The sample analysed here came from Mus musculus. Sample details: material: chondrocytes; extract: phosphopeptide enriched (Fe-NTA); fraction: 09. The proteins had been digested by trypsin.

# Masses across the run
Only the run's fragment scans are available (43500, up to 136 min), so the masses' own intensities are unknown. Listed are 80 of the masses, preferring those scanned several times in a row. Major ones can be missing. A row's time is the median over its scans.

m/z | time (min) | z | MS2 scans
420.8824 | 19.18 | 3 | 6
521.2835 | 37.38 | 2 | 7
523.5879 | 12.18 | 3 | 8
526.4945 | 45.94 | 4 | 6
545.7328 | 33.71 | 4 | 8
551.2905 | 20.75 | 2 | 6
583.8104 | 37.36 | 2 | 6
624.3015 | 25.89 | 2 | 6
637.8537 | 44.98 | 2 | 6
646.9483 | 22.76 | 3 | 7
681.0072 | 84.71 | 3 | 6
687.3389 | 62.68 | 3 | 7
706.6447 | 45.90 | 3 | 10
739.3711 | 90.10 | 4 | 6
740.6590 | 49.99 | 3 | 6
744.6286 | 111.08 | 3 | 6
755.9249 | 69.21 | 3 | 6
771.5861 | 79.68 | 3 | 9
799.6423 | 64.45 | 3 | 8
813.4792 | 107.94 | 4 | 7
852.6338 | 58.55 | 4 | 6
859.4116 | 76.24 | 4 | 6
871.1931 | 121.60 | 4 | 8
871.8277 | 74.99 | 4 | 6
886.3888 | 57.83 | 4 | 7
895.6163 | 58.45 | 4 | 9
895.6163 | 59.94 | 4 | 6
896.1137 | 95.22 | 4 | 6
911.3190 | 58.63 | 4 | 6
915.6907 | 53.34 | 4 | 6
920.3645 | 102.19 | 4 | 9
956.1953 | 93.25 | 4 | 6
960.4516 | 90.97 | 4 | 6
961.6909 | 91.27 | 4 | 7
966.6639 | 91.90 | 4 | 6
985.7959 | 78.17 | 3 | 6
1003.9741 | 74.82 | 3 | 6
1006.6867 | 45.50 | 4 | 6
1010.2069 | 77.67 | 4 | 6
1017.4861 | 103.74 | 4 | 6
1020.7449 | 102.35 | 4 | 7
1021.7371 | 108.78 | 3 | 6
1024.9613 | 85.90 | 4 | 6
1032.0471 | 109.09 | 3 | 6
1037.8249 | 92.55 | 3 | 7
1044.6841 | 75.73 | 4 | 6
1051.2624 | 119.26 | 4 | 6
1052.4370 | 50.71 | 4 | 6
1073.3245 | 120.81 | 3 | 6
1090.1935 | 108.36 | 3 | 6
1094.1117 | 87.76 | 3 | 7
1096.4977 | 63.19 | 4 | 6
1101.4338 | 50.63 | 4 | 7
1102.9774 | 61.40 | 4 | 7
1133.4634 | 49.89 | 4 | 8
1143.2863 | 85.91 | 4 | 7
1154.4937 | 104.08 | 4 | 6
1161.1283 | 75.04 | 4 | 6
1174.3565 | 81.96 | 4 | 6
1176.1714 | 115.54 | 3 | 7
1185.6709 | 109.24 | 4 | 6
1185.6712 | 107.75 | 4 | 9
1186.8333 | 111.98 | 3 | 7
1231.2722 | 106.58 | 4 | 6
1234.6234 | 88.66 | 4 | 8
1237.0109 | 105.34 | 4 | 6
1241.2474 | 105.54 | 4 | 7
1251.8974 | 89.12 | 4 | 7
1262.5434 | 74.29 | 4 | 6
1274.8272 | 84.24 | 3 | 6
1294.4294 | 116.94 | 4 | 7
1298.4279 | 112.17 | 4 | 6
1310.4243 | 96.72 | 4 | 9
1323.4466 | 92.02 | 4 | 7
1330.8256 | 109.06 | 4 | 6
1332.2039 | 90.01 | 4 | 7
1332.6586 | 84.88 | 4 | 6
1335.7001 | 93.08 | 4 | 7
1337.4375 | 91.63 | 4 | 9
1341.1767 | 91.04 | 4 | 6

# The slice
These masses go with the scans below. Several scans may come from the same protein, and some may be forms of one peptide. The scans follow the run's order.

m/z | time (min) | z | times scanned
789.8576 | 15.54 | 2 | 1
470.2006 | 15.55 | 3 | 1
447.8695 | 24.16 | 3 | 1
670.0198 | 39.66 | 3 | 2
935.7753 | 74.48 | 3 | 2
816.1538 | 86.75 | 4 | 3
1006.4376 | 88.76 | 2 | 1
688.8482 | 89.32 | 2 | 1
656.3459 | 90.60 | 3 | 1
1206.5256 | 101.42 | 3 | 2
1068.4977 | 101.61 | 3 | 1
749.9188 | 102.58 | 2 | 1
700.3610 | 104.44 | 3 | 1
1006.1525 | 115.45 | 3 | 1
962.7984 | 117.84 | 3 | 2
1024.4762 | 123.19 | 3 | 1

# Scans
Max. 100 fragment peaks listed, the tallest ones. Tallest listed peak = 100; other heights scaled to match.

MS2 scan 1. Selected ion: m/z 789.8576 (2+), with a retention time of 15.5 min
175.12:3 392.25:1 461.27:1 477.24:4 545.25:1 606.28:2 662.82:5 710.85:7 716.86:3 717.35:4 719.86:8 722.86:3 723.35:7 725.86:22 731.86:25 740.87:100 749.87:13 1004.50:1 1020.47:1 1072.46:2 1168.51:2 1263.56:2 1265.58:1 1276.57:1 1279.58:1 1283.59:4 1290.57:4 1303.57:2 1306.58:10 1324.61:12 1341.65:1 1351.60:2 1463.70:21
Proposed peptide: [+304.2071]-SS[+79.9663]EREESQSR, confident
Interpreted peaks:
175.12 y1
477.24 y4
606.28 y5
1020.47 y8
392.25 b1
545.25 y9-H3PO4(2+)
461.27 b2-H3PO4
1004.50 b6-H3PO4
740.87 precursor-H3PO4(2+)

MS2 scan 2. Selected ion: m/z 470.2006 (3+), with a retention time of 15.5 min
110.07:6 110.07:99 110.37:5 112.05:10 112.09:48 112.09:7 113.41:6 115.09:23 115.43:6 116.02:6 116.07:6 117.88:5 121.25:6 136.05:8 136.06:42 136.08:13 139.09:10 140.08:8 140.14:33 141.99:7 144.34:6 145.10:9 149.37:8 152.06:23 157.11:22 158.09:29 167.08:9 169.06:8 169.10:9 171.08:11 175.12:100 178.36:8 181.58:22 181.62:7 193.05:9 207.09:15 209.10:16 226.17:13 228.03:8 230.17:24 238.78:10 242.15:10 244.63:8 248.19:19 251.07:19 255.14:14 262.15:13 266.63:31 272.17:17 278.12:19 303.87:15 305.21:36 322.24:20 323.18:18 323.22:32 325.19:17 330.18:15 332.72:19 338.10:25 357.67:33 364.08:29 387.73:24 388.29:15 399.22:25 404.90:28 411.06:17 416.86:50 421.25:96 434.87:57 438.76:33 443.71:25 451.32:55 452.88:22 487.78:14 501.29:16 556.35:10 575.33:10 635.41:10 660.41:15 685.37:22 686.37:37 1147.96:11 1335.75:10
Proposed peptide: none found

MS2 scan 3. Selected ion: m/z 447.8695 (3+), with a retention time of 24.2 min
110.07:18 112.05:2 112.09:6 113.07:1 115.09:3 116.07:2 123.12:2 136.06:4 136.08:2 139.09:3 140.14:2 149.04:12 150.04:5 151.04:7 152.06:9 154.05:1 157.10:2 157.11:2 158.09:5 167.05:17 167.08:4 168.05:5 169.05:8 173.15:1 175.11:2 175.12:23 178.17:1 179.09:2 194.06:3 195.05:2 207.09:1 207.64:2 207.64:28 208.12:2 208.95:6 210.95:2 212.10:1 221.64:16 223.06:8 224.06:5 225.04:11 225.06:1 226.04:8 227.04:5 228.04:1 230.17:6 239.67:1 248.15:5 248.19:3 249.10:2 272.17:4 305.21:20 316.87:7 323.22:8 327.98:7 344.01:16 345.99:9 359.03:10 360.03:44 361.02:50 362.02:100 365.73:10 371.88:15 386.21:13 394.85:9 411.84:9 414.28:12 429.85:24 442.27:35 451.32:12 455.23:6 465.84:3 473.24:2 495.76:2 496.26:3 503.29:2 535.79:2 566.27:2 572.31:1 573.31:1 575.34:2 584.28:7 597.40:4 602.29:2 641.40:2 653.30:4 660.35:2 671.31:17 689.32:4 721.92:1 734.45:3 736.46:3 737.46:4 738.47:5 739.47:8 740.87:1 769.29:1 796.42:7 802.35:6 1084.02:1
Proposed peptide: [+304.2071]-HMSES[+79.9663]PNR, tentative or [+304.2071]-HMS[+79.9663]ESPNR, tentative
These differ only in where the modification sits.
Interpreted peaks (top candidate):
175.12 y1
386.21 y3
769.29 y6
442.27 b1
221.64 b1(2+)
573.31 b2
660.35 b3
157.11 y1-H2O
158.09 y1-NH3
455.23 y4-H3PO4
584.28 y5-H3PO4
671.31 y6-H3PO4
802.35 y7-H3PO4
414.28 a1
110.07 imm. H
112.09 imm. R-NH3
305.21 cleaved tag

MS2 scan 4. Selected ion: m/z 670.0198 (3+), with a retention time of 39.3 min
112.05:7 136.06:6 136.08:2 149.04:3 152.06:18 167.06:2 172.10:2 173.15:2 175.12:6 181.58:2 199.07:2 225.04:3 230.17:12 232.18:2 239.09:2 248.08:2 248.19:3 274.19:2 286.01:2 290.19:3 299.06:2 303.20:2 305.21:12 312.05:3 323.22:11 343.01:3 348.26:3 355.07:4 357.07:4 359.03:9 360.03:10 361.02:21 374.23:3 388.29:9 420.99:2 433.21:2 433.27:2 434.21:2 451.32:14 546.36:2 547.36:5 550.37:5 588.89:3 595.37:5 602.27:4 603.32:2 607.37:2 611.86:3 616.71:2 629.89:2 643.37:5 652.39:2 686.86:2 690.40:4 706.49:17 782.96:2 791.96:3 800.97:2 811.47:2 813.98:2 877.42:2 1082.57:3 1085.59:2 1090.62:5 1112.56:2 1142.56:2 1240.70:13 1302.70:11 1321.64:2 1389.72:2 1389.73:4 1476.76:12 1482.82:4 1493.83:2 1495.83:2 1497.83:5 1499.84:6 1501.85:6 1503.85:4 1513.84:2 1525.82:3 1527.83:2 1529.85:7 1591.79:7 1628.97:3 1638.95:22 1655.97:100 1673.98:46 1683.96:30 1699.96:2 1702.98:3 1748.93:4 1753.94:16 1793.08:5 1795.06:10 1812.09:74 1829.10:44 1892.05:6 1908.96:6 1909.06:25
Proposed peptide: [+304.2071]-S[+79.9663]RS[+79.9663]K[+304.2071]ENSK[+304.2071], fairly confident
Interpreted peaks:
451.32 y1
652.39 y3
607.37 y5(2+)
686.86 b6-H3PO4(2+)
305.21 cleaved tag

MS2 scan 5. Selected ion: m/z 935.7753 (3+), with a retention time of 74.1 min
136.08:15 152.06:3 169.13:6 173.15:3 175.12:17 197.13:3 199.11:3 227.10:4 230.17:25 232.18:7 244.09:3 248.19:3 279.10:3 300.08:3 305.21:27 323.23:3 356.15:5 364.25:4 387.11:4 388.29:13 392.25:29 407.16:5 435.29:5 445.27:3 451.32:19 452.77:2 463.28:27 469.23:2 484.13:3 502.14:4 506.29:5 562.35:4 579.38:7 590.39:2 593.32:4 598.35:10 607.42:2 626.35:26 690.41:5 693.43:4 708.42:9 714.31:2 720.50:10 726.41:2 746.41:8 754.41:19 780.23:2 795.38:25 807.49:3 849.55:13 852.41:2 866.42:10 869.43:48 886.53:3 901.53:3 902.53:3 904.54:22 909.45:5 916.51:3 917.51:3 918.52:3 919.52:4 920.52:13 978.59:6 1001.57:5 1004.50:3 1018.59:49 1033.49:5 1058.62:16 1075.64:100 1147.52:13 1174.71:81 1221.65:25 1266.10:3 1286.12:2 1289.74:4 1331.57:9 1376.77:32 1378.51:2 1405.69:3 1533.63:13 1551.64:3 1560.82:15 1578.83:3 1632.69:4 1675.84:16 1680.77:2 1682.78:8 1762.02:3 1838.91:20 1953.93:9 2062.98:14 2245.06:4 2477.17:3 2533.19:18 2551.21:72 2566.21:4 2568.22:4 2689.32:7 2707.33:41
Proposed peptide: [+304.2071]-SAYQDYDS[+79.9663]DSDVPEELK[+304.2071]R, confident
Interpreted peaks:
175.12 y1
607.42 y2
720.50 y3
849.55 y4
978.59 y5
1075.64 y6
1174.71 y7
1289.74 y8
1376.77 y9
746.41 y10(2+)
392.25 b1
463.28 b2
626.35 b3
754.41 b4
869.43 b5
1147.52 b7
590.39 y2-NH3
1058.62 y6-NH3
1560.82 y11-H3PO4
1675.84 y12-H3PO4
1838.91 y13-H3PO4
1953.93 y14-H3PO4
2245.06 y16-H3PO4
445.27 b2-H2O
852.41 b5-NH3
1331.57 b9-H3PO4
1533.63 b11-H3PO4
1632.69 b12-H3PO4
364.25 a1
435.29 a2
598.35 a3
726.41 a4
169.13 int(VP-CO)
197.13 int(VP)
199.11 int(PE-CO)
227.10 int(PE)
244.09 int(QD)
279.10 int(DY)
356.15 int(PEE)
407.16 int(YQD)
469.23 int(PEEL)
901.53 int(PEELK[+304.2071])
136.08 imm. Y
305.21 cleaved tag
902.53 int(PEELK[+304.2071])+i

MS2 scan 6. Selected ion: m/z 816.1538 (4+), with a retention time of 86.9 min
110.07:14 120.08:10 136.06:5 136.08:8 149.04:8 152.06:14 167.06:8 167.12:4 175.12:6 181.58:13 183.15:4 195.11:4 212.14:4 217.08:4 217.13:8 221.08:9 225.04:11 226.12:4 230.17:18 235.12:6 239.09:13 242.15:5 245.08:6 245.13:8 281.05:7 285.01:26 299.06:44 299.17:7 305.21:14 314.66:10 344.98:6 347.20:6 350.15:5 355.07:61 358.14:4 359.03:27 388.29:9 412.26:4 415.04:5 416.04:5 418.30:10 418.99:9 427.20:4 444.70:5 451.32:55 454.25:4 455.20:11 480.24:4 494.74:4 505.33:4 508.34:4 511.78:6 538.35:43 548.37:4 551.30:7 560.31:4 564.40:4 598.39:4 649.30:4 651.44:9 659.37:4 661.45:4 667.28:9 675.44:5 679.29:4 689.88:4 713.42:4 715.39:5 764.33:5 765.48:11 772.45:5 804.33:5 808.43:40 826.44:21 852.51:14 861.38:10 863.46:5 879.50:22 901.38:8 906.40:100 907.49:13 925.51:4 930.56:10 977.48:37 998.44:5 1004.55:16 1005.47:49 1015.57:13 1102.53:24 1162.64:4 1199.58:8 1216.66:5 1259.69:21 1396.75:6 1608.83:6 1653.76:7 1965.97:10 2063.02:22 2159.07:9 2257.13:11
Proposed peptide: [+304.2071]-RS[+79.9663]YDVPPPPMEPDHPFYSNISK[+304.2071], confident
Interpreted peaks:
451.32 y1
538.35 y2
651.44 y3
765.48 y4
852.51 y5
1015.57 y6
1162.64 y7
1259.69 y8
1396.75 y9
1608.83 y11
1965.97 y14
2063.02 y15
2257.13 y17
314.66 b2(2+)
906.40 b4
1005.47 b5
1102.53 b6
1199.58 b7
1653.76 b11
689.88 y9-H2O(2+)
347.20 b3-H3PO4(2+)
808.43 b4-H3PO4
444.70 b4-H2O(2+)
907.49 b5-H3PO4
454.25 b5-H3PO4(2+)
1004.55 b6-H3PO4
551.30 b7-H3PO4(2+)
977.48 a5
167.12 int(PP-CO)
195.11 int(PP)
217.13 int(PF-CO)
235.12 int(HP)
245.13 int(PF)
350.15 int(PDH)
358.14 int(PME)
455.20 int(PPME)
649.30 int(PPPPME)
667.28 int(PPMEPD)
110.07 imm. H
120.08 imm. F
136.08 imm. Y
305.21 cleaved tag

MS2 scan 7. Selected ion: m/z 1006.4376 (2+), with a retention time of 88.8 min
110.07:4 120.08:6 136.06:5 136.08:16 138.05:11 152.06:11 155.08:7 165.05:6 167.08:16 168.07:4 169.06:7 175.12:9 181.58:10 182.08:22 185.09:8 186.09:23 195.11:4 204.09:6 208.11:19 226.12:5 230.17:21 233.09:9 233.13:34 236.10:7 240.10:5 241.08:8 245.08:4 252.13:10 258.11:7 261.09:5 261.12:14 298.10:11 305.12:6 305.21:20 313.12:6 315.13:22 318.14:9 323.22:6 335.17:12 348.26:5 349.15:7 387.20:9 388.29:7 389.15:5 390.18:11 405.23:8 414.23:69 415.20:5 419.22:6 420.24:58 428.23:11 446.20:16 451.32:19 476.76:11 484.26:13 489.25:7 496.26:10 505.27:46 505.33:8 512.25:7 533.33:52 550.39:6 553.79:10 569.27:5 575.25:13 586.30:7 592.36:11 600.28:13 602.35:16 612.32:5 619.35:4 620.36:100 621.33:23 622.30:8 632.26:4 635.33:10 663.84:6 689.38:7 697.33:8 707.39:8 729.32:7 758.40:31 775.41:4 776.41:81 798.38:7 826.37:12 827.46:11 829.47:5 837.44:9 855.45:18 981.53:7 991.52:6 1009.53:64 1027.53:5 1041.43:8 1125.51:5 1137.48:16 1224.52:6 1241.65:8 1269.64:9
Proposed peptide: [+304.2071]-DLSSS[+79.9663]PPGPYGQEMY, confident
Interpreted peaks:
182.08 y1
313.12 y2
1041.43 y9
420.24 b1
533.33 b2
620.36 b3
707.39 b4
1125.51 b8
602.35 b3-H2O
689.38 b4-H2O
776.41 b5-H3PO4
1027.53 b8-H3PO4
505.33 a2
592.36 a3
252.13 int(PPG)
315.13 int(GQE)
318.14 int(GPY)
349.15 int(YGQ)
389.15 int(QEM)
415.20 int(PGPY)
446.20 int(PYGQ)
512.25 int(PPGPY)
569.27 int(PPGPYG)
575.25 int(PYGQE)
600.28 int(PGPYGQ)
136.08 imm. Y
305.21 cleaved tag

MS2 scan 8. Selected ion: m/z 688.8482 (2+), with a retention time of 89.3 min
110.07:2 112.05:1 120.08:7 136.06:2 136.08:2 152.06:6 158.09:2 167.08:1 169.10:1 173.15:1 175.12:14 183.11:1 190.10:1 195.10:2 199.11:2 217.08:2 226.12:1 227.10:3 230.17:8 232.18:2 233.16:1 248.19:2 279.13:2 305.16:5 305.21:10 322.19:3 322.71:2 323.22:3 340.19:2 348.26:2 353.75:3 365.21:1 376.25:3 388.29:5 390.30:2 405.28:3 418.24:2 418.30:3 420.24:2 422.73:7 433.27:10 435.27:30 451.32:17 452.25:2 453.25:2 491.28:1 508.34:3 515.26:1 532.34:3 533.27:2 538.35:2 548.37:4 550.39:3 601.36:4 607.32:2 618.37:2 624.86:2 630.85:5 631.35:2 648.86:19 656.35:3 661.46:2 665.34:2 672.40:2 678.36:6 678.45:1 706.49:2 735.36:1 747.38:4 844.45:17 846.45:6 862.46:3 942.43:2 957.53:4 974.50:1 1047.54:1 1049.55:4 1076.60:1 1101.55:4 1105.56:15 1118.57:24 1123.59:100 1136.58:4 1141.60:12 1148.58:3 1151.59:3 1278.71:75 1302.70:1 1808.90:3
Proposed peptide: [+304.2071]-QVS[+79.9663]AGDLFR, confident
Interpreted peaks:
175.12 y1
322.19 y2
435.27 y3
607.32 y5
678.36 y6
433.27 b1
532.34 b2
942.43 b6
158.09 y1-NH3
305.16 y2-NH3
418.24 y3-NH3
533.27 y4-NH3
747.38 y7-H3PO4
846.45 y8-H3PO4
601.36 b3-H3PO4
672.40 b4-H3PO4
844.45 b6-H3PO4
957.53 b7-H3PO4
405.28 a1
120.08 imm. F
305.21 cleaved tag

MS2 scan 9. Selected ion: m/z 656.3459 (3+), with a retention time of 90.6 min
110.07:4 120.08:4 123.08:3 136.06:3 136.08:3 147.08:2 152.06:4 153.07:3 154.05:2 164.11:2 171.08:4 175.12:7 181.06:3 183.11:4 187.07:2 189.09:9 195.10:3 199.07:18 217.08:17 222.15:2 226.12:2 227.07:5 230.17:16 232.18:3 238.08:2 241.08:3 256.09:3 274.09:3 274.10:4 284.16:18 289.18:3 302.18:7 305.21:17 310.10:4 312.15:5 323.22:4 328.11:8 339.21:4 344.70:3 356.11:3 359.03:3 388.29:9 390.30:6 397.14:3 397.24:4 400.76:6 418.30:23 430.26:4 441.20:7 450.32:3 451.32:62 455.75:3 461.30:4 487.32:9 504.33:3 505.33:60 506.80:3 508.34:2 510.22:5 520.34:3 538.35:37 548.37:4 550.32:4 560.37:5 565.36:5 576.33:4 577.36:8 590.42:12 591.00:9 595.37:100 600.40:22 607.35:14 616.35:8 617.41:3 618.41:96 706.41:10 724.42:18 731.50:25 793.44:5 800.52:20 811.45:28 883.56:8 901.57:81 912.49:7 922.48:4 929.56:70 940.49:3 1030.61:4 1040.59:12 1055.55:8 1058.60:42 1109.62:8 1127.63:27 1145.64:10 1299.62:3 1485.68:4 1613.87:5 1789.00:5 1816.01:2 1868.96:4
Proposed peptide: [+304.2071]-LSIIS[+79.9663]EESEGSK[+304.2071], confident
Interpreted peaks:
451.32 y1
538.35 y2
595.37 y3
724.42 y4
811.45 y5
940.49 y6
418.30 b1
505.33 b2
618.41 b3
731.50 b4
520.34 y2-H2O
577.36 y3-H2O
289.18 y3-H2O(2+)
706.41 y4-H2O
793.44 y5-H2O
922.48 y6-H2O
487.32 b2-H2O
600.40 b3-H2O
800.52 b5-H3PO4
929.56 b6-H3PO4
1058.60 b7-H3PO4
1145.64 b8-H3PO4
390.30 a1
590.42 a3
187.07 int(EG)
189.09 int(ES-CO)
199.07 int(ES-H2O)
217.08 int(ES)
256.09 int(SEG-H2O)
274.10 int(SEG)
305.21 cleaved tag

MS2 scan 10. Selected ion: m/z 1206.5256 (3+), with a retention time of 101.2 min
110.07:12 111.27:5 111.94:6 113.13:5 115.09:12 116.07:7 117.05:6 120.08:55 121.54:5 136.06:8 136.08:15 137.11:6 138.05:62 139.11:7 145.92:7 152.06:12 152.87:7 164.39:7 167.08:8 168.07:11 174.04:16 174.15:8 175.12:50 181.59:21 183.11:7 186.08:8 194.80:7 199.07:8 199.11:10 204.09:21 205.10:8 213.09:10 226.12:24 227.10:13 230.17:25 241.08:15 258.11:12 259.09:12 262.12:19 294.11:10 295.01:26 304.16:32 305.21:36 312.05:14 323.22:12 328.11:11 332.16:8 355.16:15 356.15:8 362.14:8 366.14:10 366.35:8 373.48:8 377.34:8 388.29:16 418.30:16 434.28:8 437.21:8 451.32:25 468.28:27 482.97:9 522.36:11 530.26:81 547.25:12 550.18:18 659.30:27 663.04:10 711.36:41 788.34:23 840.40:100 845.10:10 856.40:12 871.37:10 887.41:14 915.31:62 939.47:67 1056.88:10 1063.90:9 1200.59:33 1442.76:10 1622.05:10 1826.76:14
Proposed peptide: none found

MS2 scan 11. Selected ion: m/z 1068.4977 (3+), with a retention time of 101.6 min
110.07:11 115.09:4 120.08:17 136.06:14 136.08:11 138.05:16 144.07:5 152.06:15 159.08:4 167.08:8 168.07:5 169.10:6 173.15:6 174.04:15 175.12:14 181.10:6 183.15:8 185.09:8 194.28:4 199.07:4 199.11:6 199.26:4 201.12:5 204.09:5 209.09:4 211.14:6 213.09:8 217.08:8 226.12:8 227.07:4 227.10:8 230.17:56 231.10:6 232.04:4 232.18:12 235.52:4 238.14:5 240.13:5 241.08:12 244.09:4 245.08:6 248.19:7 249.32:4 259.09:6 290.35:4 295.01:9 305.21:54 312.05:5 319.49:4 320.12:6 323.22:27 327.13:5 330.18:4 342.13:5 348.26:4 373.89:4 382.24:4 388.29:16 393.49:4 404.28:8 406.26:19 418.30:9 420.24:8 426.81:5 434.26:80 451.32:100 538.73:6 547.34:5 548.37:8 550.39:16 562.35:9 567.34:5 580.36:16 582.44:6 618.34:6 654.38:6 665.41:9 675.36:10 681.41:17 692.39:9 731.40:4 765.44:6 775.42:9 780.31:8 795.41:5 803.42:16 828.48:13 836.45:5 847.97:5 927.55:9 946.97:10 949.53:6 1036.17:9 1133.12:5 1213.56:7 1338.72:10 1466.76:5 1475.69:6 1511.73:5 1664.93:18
Proposed peptide: unknown

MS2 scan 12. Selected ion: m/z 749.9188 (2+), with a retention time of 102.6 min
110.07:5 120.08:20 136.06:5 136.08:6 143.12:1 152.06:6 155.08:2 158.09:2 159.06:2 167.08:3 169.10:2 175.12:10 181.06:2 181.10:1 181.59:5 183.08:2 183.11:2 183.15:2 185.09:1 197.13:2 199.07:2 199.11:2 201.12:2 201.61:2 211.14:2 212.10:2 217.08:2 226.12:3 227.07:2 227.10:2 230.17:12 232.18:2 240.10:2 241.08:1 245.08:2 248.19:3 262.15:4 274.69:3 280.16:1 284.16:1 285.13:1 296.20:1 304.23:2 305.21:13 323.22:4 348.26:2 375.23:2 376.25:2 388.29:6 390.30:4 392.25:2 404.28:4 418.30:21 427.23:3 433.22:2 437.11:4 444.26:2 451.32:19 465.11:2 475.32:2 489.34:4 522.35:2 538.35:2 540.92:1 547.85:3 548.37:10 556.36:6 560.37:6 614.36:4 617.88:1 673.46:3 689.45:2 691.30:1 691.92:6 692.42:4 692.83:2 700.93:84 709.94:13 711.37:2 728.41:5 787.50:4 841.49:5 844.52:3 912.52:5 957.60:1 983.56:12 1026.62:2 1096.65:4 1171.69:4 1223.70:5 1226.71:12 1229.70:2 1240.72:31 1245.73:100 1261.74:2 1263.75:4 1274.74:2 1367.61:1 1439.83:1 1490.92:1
Proposed peptide: [+304.2071]-LAALNGLS[+79.9663]LSR, confident
Interpreted peaks:
175.12 y1
262.15 y2
375.23 y3
418.30 b1
489.34 b2
560.37 b3
673.46 b4
787.50 b5
844.52 b6
957.60 b7
158.09 y1-NH3
444.26 y4-H3PO4
614.36 y6-H3PO4
728.41 y7-H3PO4
841.49 y8-H3PO4
912.52 y9-H3PO4
983.56 y10-H3PO4
1026.62 b8-H3PO4
390.30 a1
700.93 precursor-H3PO4(2+)
305.21 cleaved tag

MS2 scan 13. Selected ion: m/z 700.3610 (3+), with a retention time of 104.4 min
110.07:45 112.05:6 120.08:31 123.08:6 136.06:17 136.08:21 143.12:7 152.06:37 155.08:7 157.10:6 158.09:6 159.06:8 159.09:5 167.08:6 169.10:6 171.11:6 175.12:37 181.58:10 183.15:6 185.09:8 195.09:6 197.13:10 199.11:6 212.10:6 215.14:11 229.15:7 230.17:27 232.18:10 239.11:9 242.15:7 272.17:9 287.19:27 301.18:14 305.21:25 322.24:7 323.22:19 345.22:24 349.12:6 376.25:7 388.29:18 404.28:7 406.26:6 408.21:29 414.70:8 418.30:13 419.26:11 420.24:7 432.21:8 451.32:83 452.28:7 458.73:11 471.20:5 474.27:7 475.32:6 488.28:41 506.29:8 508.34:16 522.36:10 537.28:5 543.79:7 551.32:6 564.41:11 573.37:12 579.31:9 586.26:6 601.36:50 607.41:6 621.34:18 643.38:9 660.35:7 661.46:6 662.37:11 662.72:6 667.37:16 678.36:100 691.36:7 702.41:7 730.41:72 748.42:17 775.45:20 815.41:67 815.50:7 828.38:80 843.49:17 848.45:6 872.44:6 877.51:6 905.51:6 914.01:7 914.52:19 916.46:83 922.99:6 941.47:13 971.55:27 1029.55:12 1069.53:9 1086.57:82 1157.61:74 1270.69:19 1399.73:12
Proposed peptide: [+304.2071]-NS[+79.9663]IEIAGLTHGFEGLR at M+1, confident
Interpreted peaks:
175.12 y1
345.22 y3
474.27 y4
621.34 y5
678.36 y6
815.41 y7
408.21 y7(2+)
916.46 y8
458.73 y8(2+)
1029.55 y9
1086.57 y10
543.79 y10(2+)
1157.61 y11
579.31 y11(2+)
1270.69 y12
1399.73 y13
419.26 b1
586.26 b2
828.38 b4
941.47 b5
1069.53 b7
158.09 y1-NH3
660.35 y6-H2O
691.36 y13-H2O(2+)
488.28 b2-H3PO4
601.36 b3-H3PO4
730.41 b4-H3PO4
843.49 b5-H3PO4
914.52 b6-H3PO4
971.55 b7-H3PO4
667.37 precursor-H3PO4(3+)
143.12 int(GL-CO)
171.11 int(GL)
195.09 int(HG)
197.13 int(LT-H2O)
215.14 int(LT)
239.11 int(TH)
242.15 int(IAG)
471.20 int(HGFE)
110.07 imm. H
120.08 imm. F
305.21 cleaved tag

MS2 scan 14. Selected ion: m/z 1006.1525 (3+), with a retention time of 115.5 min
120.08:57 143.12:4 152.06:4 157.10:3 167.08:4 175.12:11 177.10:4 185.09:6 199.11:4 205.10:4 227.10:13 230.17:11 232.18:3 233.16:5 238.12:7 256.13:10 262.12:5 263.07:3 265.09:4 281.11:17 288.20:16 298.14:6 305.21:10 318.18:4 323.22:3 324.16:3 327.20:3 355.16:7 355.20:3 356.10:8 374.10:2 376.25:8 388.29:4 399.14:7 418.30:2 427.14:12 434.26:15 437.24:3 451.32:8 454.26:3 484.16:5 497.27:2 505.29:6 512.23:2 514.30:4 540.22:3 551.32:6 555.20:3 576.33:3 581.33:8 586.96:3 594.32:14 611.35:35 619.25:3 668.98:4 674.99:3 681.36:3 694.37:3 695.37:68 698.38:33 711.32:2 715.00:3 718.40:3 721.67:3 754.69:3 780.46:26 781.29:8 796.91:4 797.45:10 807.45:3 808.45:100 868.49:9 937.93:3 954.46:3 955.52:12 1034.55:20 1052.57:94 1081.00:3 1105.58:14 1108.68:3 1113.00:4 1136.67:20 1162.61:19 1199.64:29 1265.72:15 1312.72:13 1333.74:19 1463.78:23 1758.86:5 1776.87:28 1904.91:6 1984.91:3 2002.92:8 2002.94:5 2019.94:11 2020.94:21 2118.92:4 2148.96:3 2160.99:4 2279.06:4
Proposed peptide: [+304.2071]-EFNIPEAGSS[+79.9663]C[+57.0215]GALFPSAVSPPELR, tentative or [+304.2071]-EFNIPEAGS[+79.9663]SC[+57.0215]GALFPSAVSPPELR, doubtful
These differ only in where the modification sits.
Interpreted peaks (top candidate):
175.12 y1
288.20 y2
514.30 y4
611.35 y5
698.38 y6
797.45 y7
868.49 y8
955.52 y9
1052.57 y10
1199.64 y11
1312.72 y12
434.26 b1
581.33 b2
695.37 b3
808.45 b4
1034.55 b6
1105.58 b7
1162.61 b8
2148.96 b17
497.27 y4-NH3
594.32 y5-NH3
681.36 y6-NH3
780.46 a4
157.10 int(PS-CO)
167.08 int(PS-H2O)
185.09 int(PS)
199.11 int(PE-CO)
227.10 int(PE)
238.12 int(PSA-H2O)
256.13 int(PSA)
262.12 int(FN)
298.14 int(PEA)
324.16 int(PPE)
355.16 int(PEAG)
355.20 int(PSAV)
437.24 int(PPEL)
120.08 imm. F
305.21 cleaved tag

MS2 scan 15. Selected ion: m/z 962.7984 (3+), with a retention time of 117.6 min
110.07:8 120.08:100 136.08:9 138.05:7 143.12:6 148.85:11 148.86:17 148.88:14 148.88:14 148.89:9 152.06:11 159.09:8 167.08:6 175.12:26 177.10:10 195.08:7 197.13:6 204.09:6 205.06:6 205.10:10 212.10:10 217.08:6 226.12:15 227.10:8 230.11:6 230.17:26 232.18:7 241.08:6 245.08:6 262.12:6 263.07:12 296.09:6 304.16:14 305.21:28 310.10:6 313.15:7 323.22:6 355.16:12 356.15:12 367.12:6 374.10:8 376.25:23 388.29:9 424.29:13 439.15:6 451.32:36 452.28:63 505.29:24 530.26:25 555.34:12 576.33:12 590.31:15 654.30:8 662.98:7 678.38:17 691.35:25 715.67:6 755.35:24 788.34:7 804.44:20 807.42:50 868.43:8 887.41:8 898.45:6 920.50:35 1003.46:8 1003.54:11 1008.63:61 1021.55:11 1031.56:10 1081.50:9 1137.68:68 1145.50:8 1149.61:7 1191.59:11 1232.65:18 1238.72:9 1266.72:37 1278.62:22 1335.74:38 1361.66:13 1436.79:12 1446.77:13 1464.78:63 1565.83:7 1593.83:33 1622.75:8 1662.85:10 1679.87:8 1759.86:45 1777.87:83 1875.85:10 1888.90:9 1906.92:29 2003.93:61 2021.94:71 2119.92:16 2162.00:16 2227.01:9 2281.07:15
Proposed peptide: [+304.2071]-FPEELTQTFM[+15.9949]SC[+57.0215]NLITGM[+15.9949]FQR, confident
Interpreted peaks:
175.12 y1
654.30 y5
755.35 y6
868.43 y7
452.28 b1
678.38 b3
807.42 b4
920.50 b5
1021.55 b6
1149.61 b7
590.31 y5-CH4SO
691.35 y6-CH4SO
804.44 y7-CH4SO
1031.56 y9-CH4SO
1191.59 y10-CH4SO
1278.62 y11-CH4SO
1003.54 b6-H2O
1232.65 b8-H2O
424.29 a1
356.15 int(PEE)
120.08 imm. F
305.21 cleaved tag

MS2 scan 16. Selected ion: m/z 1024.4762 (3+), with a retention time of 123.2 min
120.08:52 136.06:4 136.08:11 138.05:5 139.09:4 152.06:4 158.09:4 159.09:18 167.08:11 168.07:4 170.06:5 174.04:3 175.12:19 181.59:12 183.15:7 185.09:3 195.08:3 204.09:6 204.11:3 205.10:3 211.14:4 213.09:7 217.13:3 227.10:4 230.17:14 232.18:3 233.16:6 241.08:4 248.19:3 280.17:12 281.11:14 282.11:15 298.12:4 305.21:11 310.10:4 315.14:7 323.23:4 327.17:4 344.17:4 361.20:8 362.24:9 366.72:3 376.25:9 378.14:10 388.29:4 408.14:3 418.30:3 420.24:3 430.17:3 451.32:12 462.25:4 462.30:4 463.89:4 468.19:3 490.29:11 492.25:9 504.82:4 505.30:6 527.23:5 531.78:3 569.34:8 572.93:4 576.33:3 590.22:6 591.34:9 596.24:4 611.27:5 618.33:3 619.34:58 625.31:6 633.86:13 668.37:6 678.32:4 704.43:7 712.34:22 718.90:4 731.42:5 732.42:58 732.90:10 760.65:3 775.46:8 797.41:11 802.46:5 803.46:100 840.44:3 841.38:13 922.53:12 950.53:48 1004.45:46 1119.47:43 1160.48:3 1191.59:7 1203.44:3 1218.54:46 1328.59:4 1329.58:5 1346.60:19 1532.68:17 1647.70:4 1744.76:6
Proposed peptide: [+304.2071]-GQELAFPLS[+79.9663]PDWQVDYESYTWR, confident
Interpreted peaks:
175.12 y1
361.20 y2
462.25 y3
625.31 y4
712.34 y5
841.38 y6
1004.45 y7
1119.47 y8
1218.54 y9
1346.60 y10
1532.68 y11
1647.70 y12
1744.76 y13
362.24 b1
490.29 b2
619.34 b3
732.42 b4
803.46 b5
950.53 b6
158.09 y1-NH3
344.17 y2-NH3
1328.59 y10-H2O
1329.58 y10-NH3
462.30 a2
591.34 a3
704.43 a4
775.46 a5
922.53 a6
183.15 int(PL-CO)
185.09 int(PD-CO)
211.14 int(PL)
213.09 int(PD)
315.14 int(WQ)
378.14 int(PLS[+79.9663])
408.14 int(DYE)
430.17 int(DWQ)
527.23 int(PDWQ)
590.22 int(PLS[+79.9663]PD)
120.08 imm. F
136.08 imm. Y
159.09 imm. W
305.21 cleaved tag

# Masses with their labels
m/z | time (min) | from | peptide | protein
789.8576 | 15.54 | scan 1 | [+304.2071]-SS[+79.9663]EREESQSR | Ppig
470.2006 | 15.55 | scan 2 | unknown | -
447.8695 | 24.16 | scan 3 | [+304.2071]-HMSES[+79.9663]PNR (site uncertain) | Ppig
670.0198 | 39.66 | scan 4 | [+304.2071]-S[+79.9663]RS[+79.9663]K[+304.2071]ENSK[+304.2071] | Ppig
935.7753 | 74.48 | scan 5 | [+304.2071]-SAYQDYDS[+79.9663]DSDVPEELK[+304.2071]R | Vps50
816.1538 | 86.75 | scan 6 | [+304.2071]-RS[+79.9663]YDVPPPPMEPDHPFYSNISK[+304.2071] | Pgam1
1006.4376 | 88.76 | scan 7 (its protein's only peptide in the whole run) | [+304.2071]-DLSSS[+79.9663]PPGPYGQEMY | Prkab2 (rests on one peptide)
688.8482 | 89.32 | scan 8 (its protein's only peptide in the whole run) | [+304.2071]-QVS[+79.9663]AGDLFR | Eppk1 (rests on one peptide)
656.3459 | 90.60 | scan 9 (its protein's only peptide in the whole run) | [+304.2071]-LSIIS[+79.9663]EESEGSK[+304.2071] | Il10rb (rests on one peptide)
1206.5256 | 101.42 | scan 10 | unknown | -
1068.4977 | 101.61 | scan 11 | unknown | -
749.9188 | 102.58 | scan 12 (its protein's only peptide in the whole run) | [+304.2071]-LAALNGLS[+79.9663]LSR | Ptpn21 (rests on one peptide)
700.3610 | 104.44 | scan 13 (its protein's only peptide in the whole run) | [+304.2071]-NS[+79.9663]IEIAGLTHGFEGLR at M+1 | Ptpn21 (rests on one peptide)
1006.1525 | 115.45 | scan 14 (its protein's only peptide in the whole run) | [+304.2071]-EFNIPEAGSS[+79.9663]C[+57.0215]GALFPSAVSPPELR (site uncertain) | Trpm7 (rests on one peptide)
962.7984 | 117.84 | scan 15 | [+304.2071]-FPEELTQTFM[+15.9949]SC[+57.0215]NLITGM[+15.9949]FQR | Eef1g
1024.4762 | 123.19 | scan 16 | [+304.2071]-GQELAFPLS[+79.9663]PDWQVDYESYTWR | Eef1g

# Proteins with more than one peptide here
- Scans 1, 3 and 4: 3 peptides of Peptidyl-prolyl cis-trans isomerase G (Ppig, A2AR02). These scans cover residues 409-416, 513-520 and 628-637 of its 752 residues.
- Scans 12 and 13: 2 peptides of Tyrosine-protein phosphatase non-receptor type 21 (Ptpn21, Q62136). These scans cover residues 636-651 and 856-866 of its 1176 residues.
- Scans 15 and 16: 2 peptides of Elongation factor 1-gamma (Eef1g, Q9D8N0). These scans cover residues 328-348 and 379-400 of its 437 residues.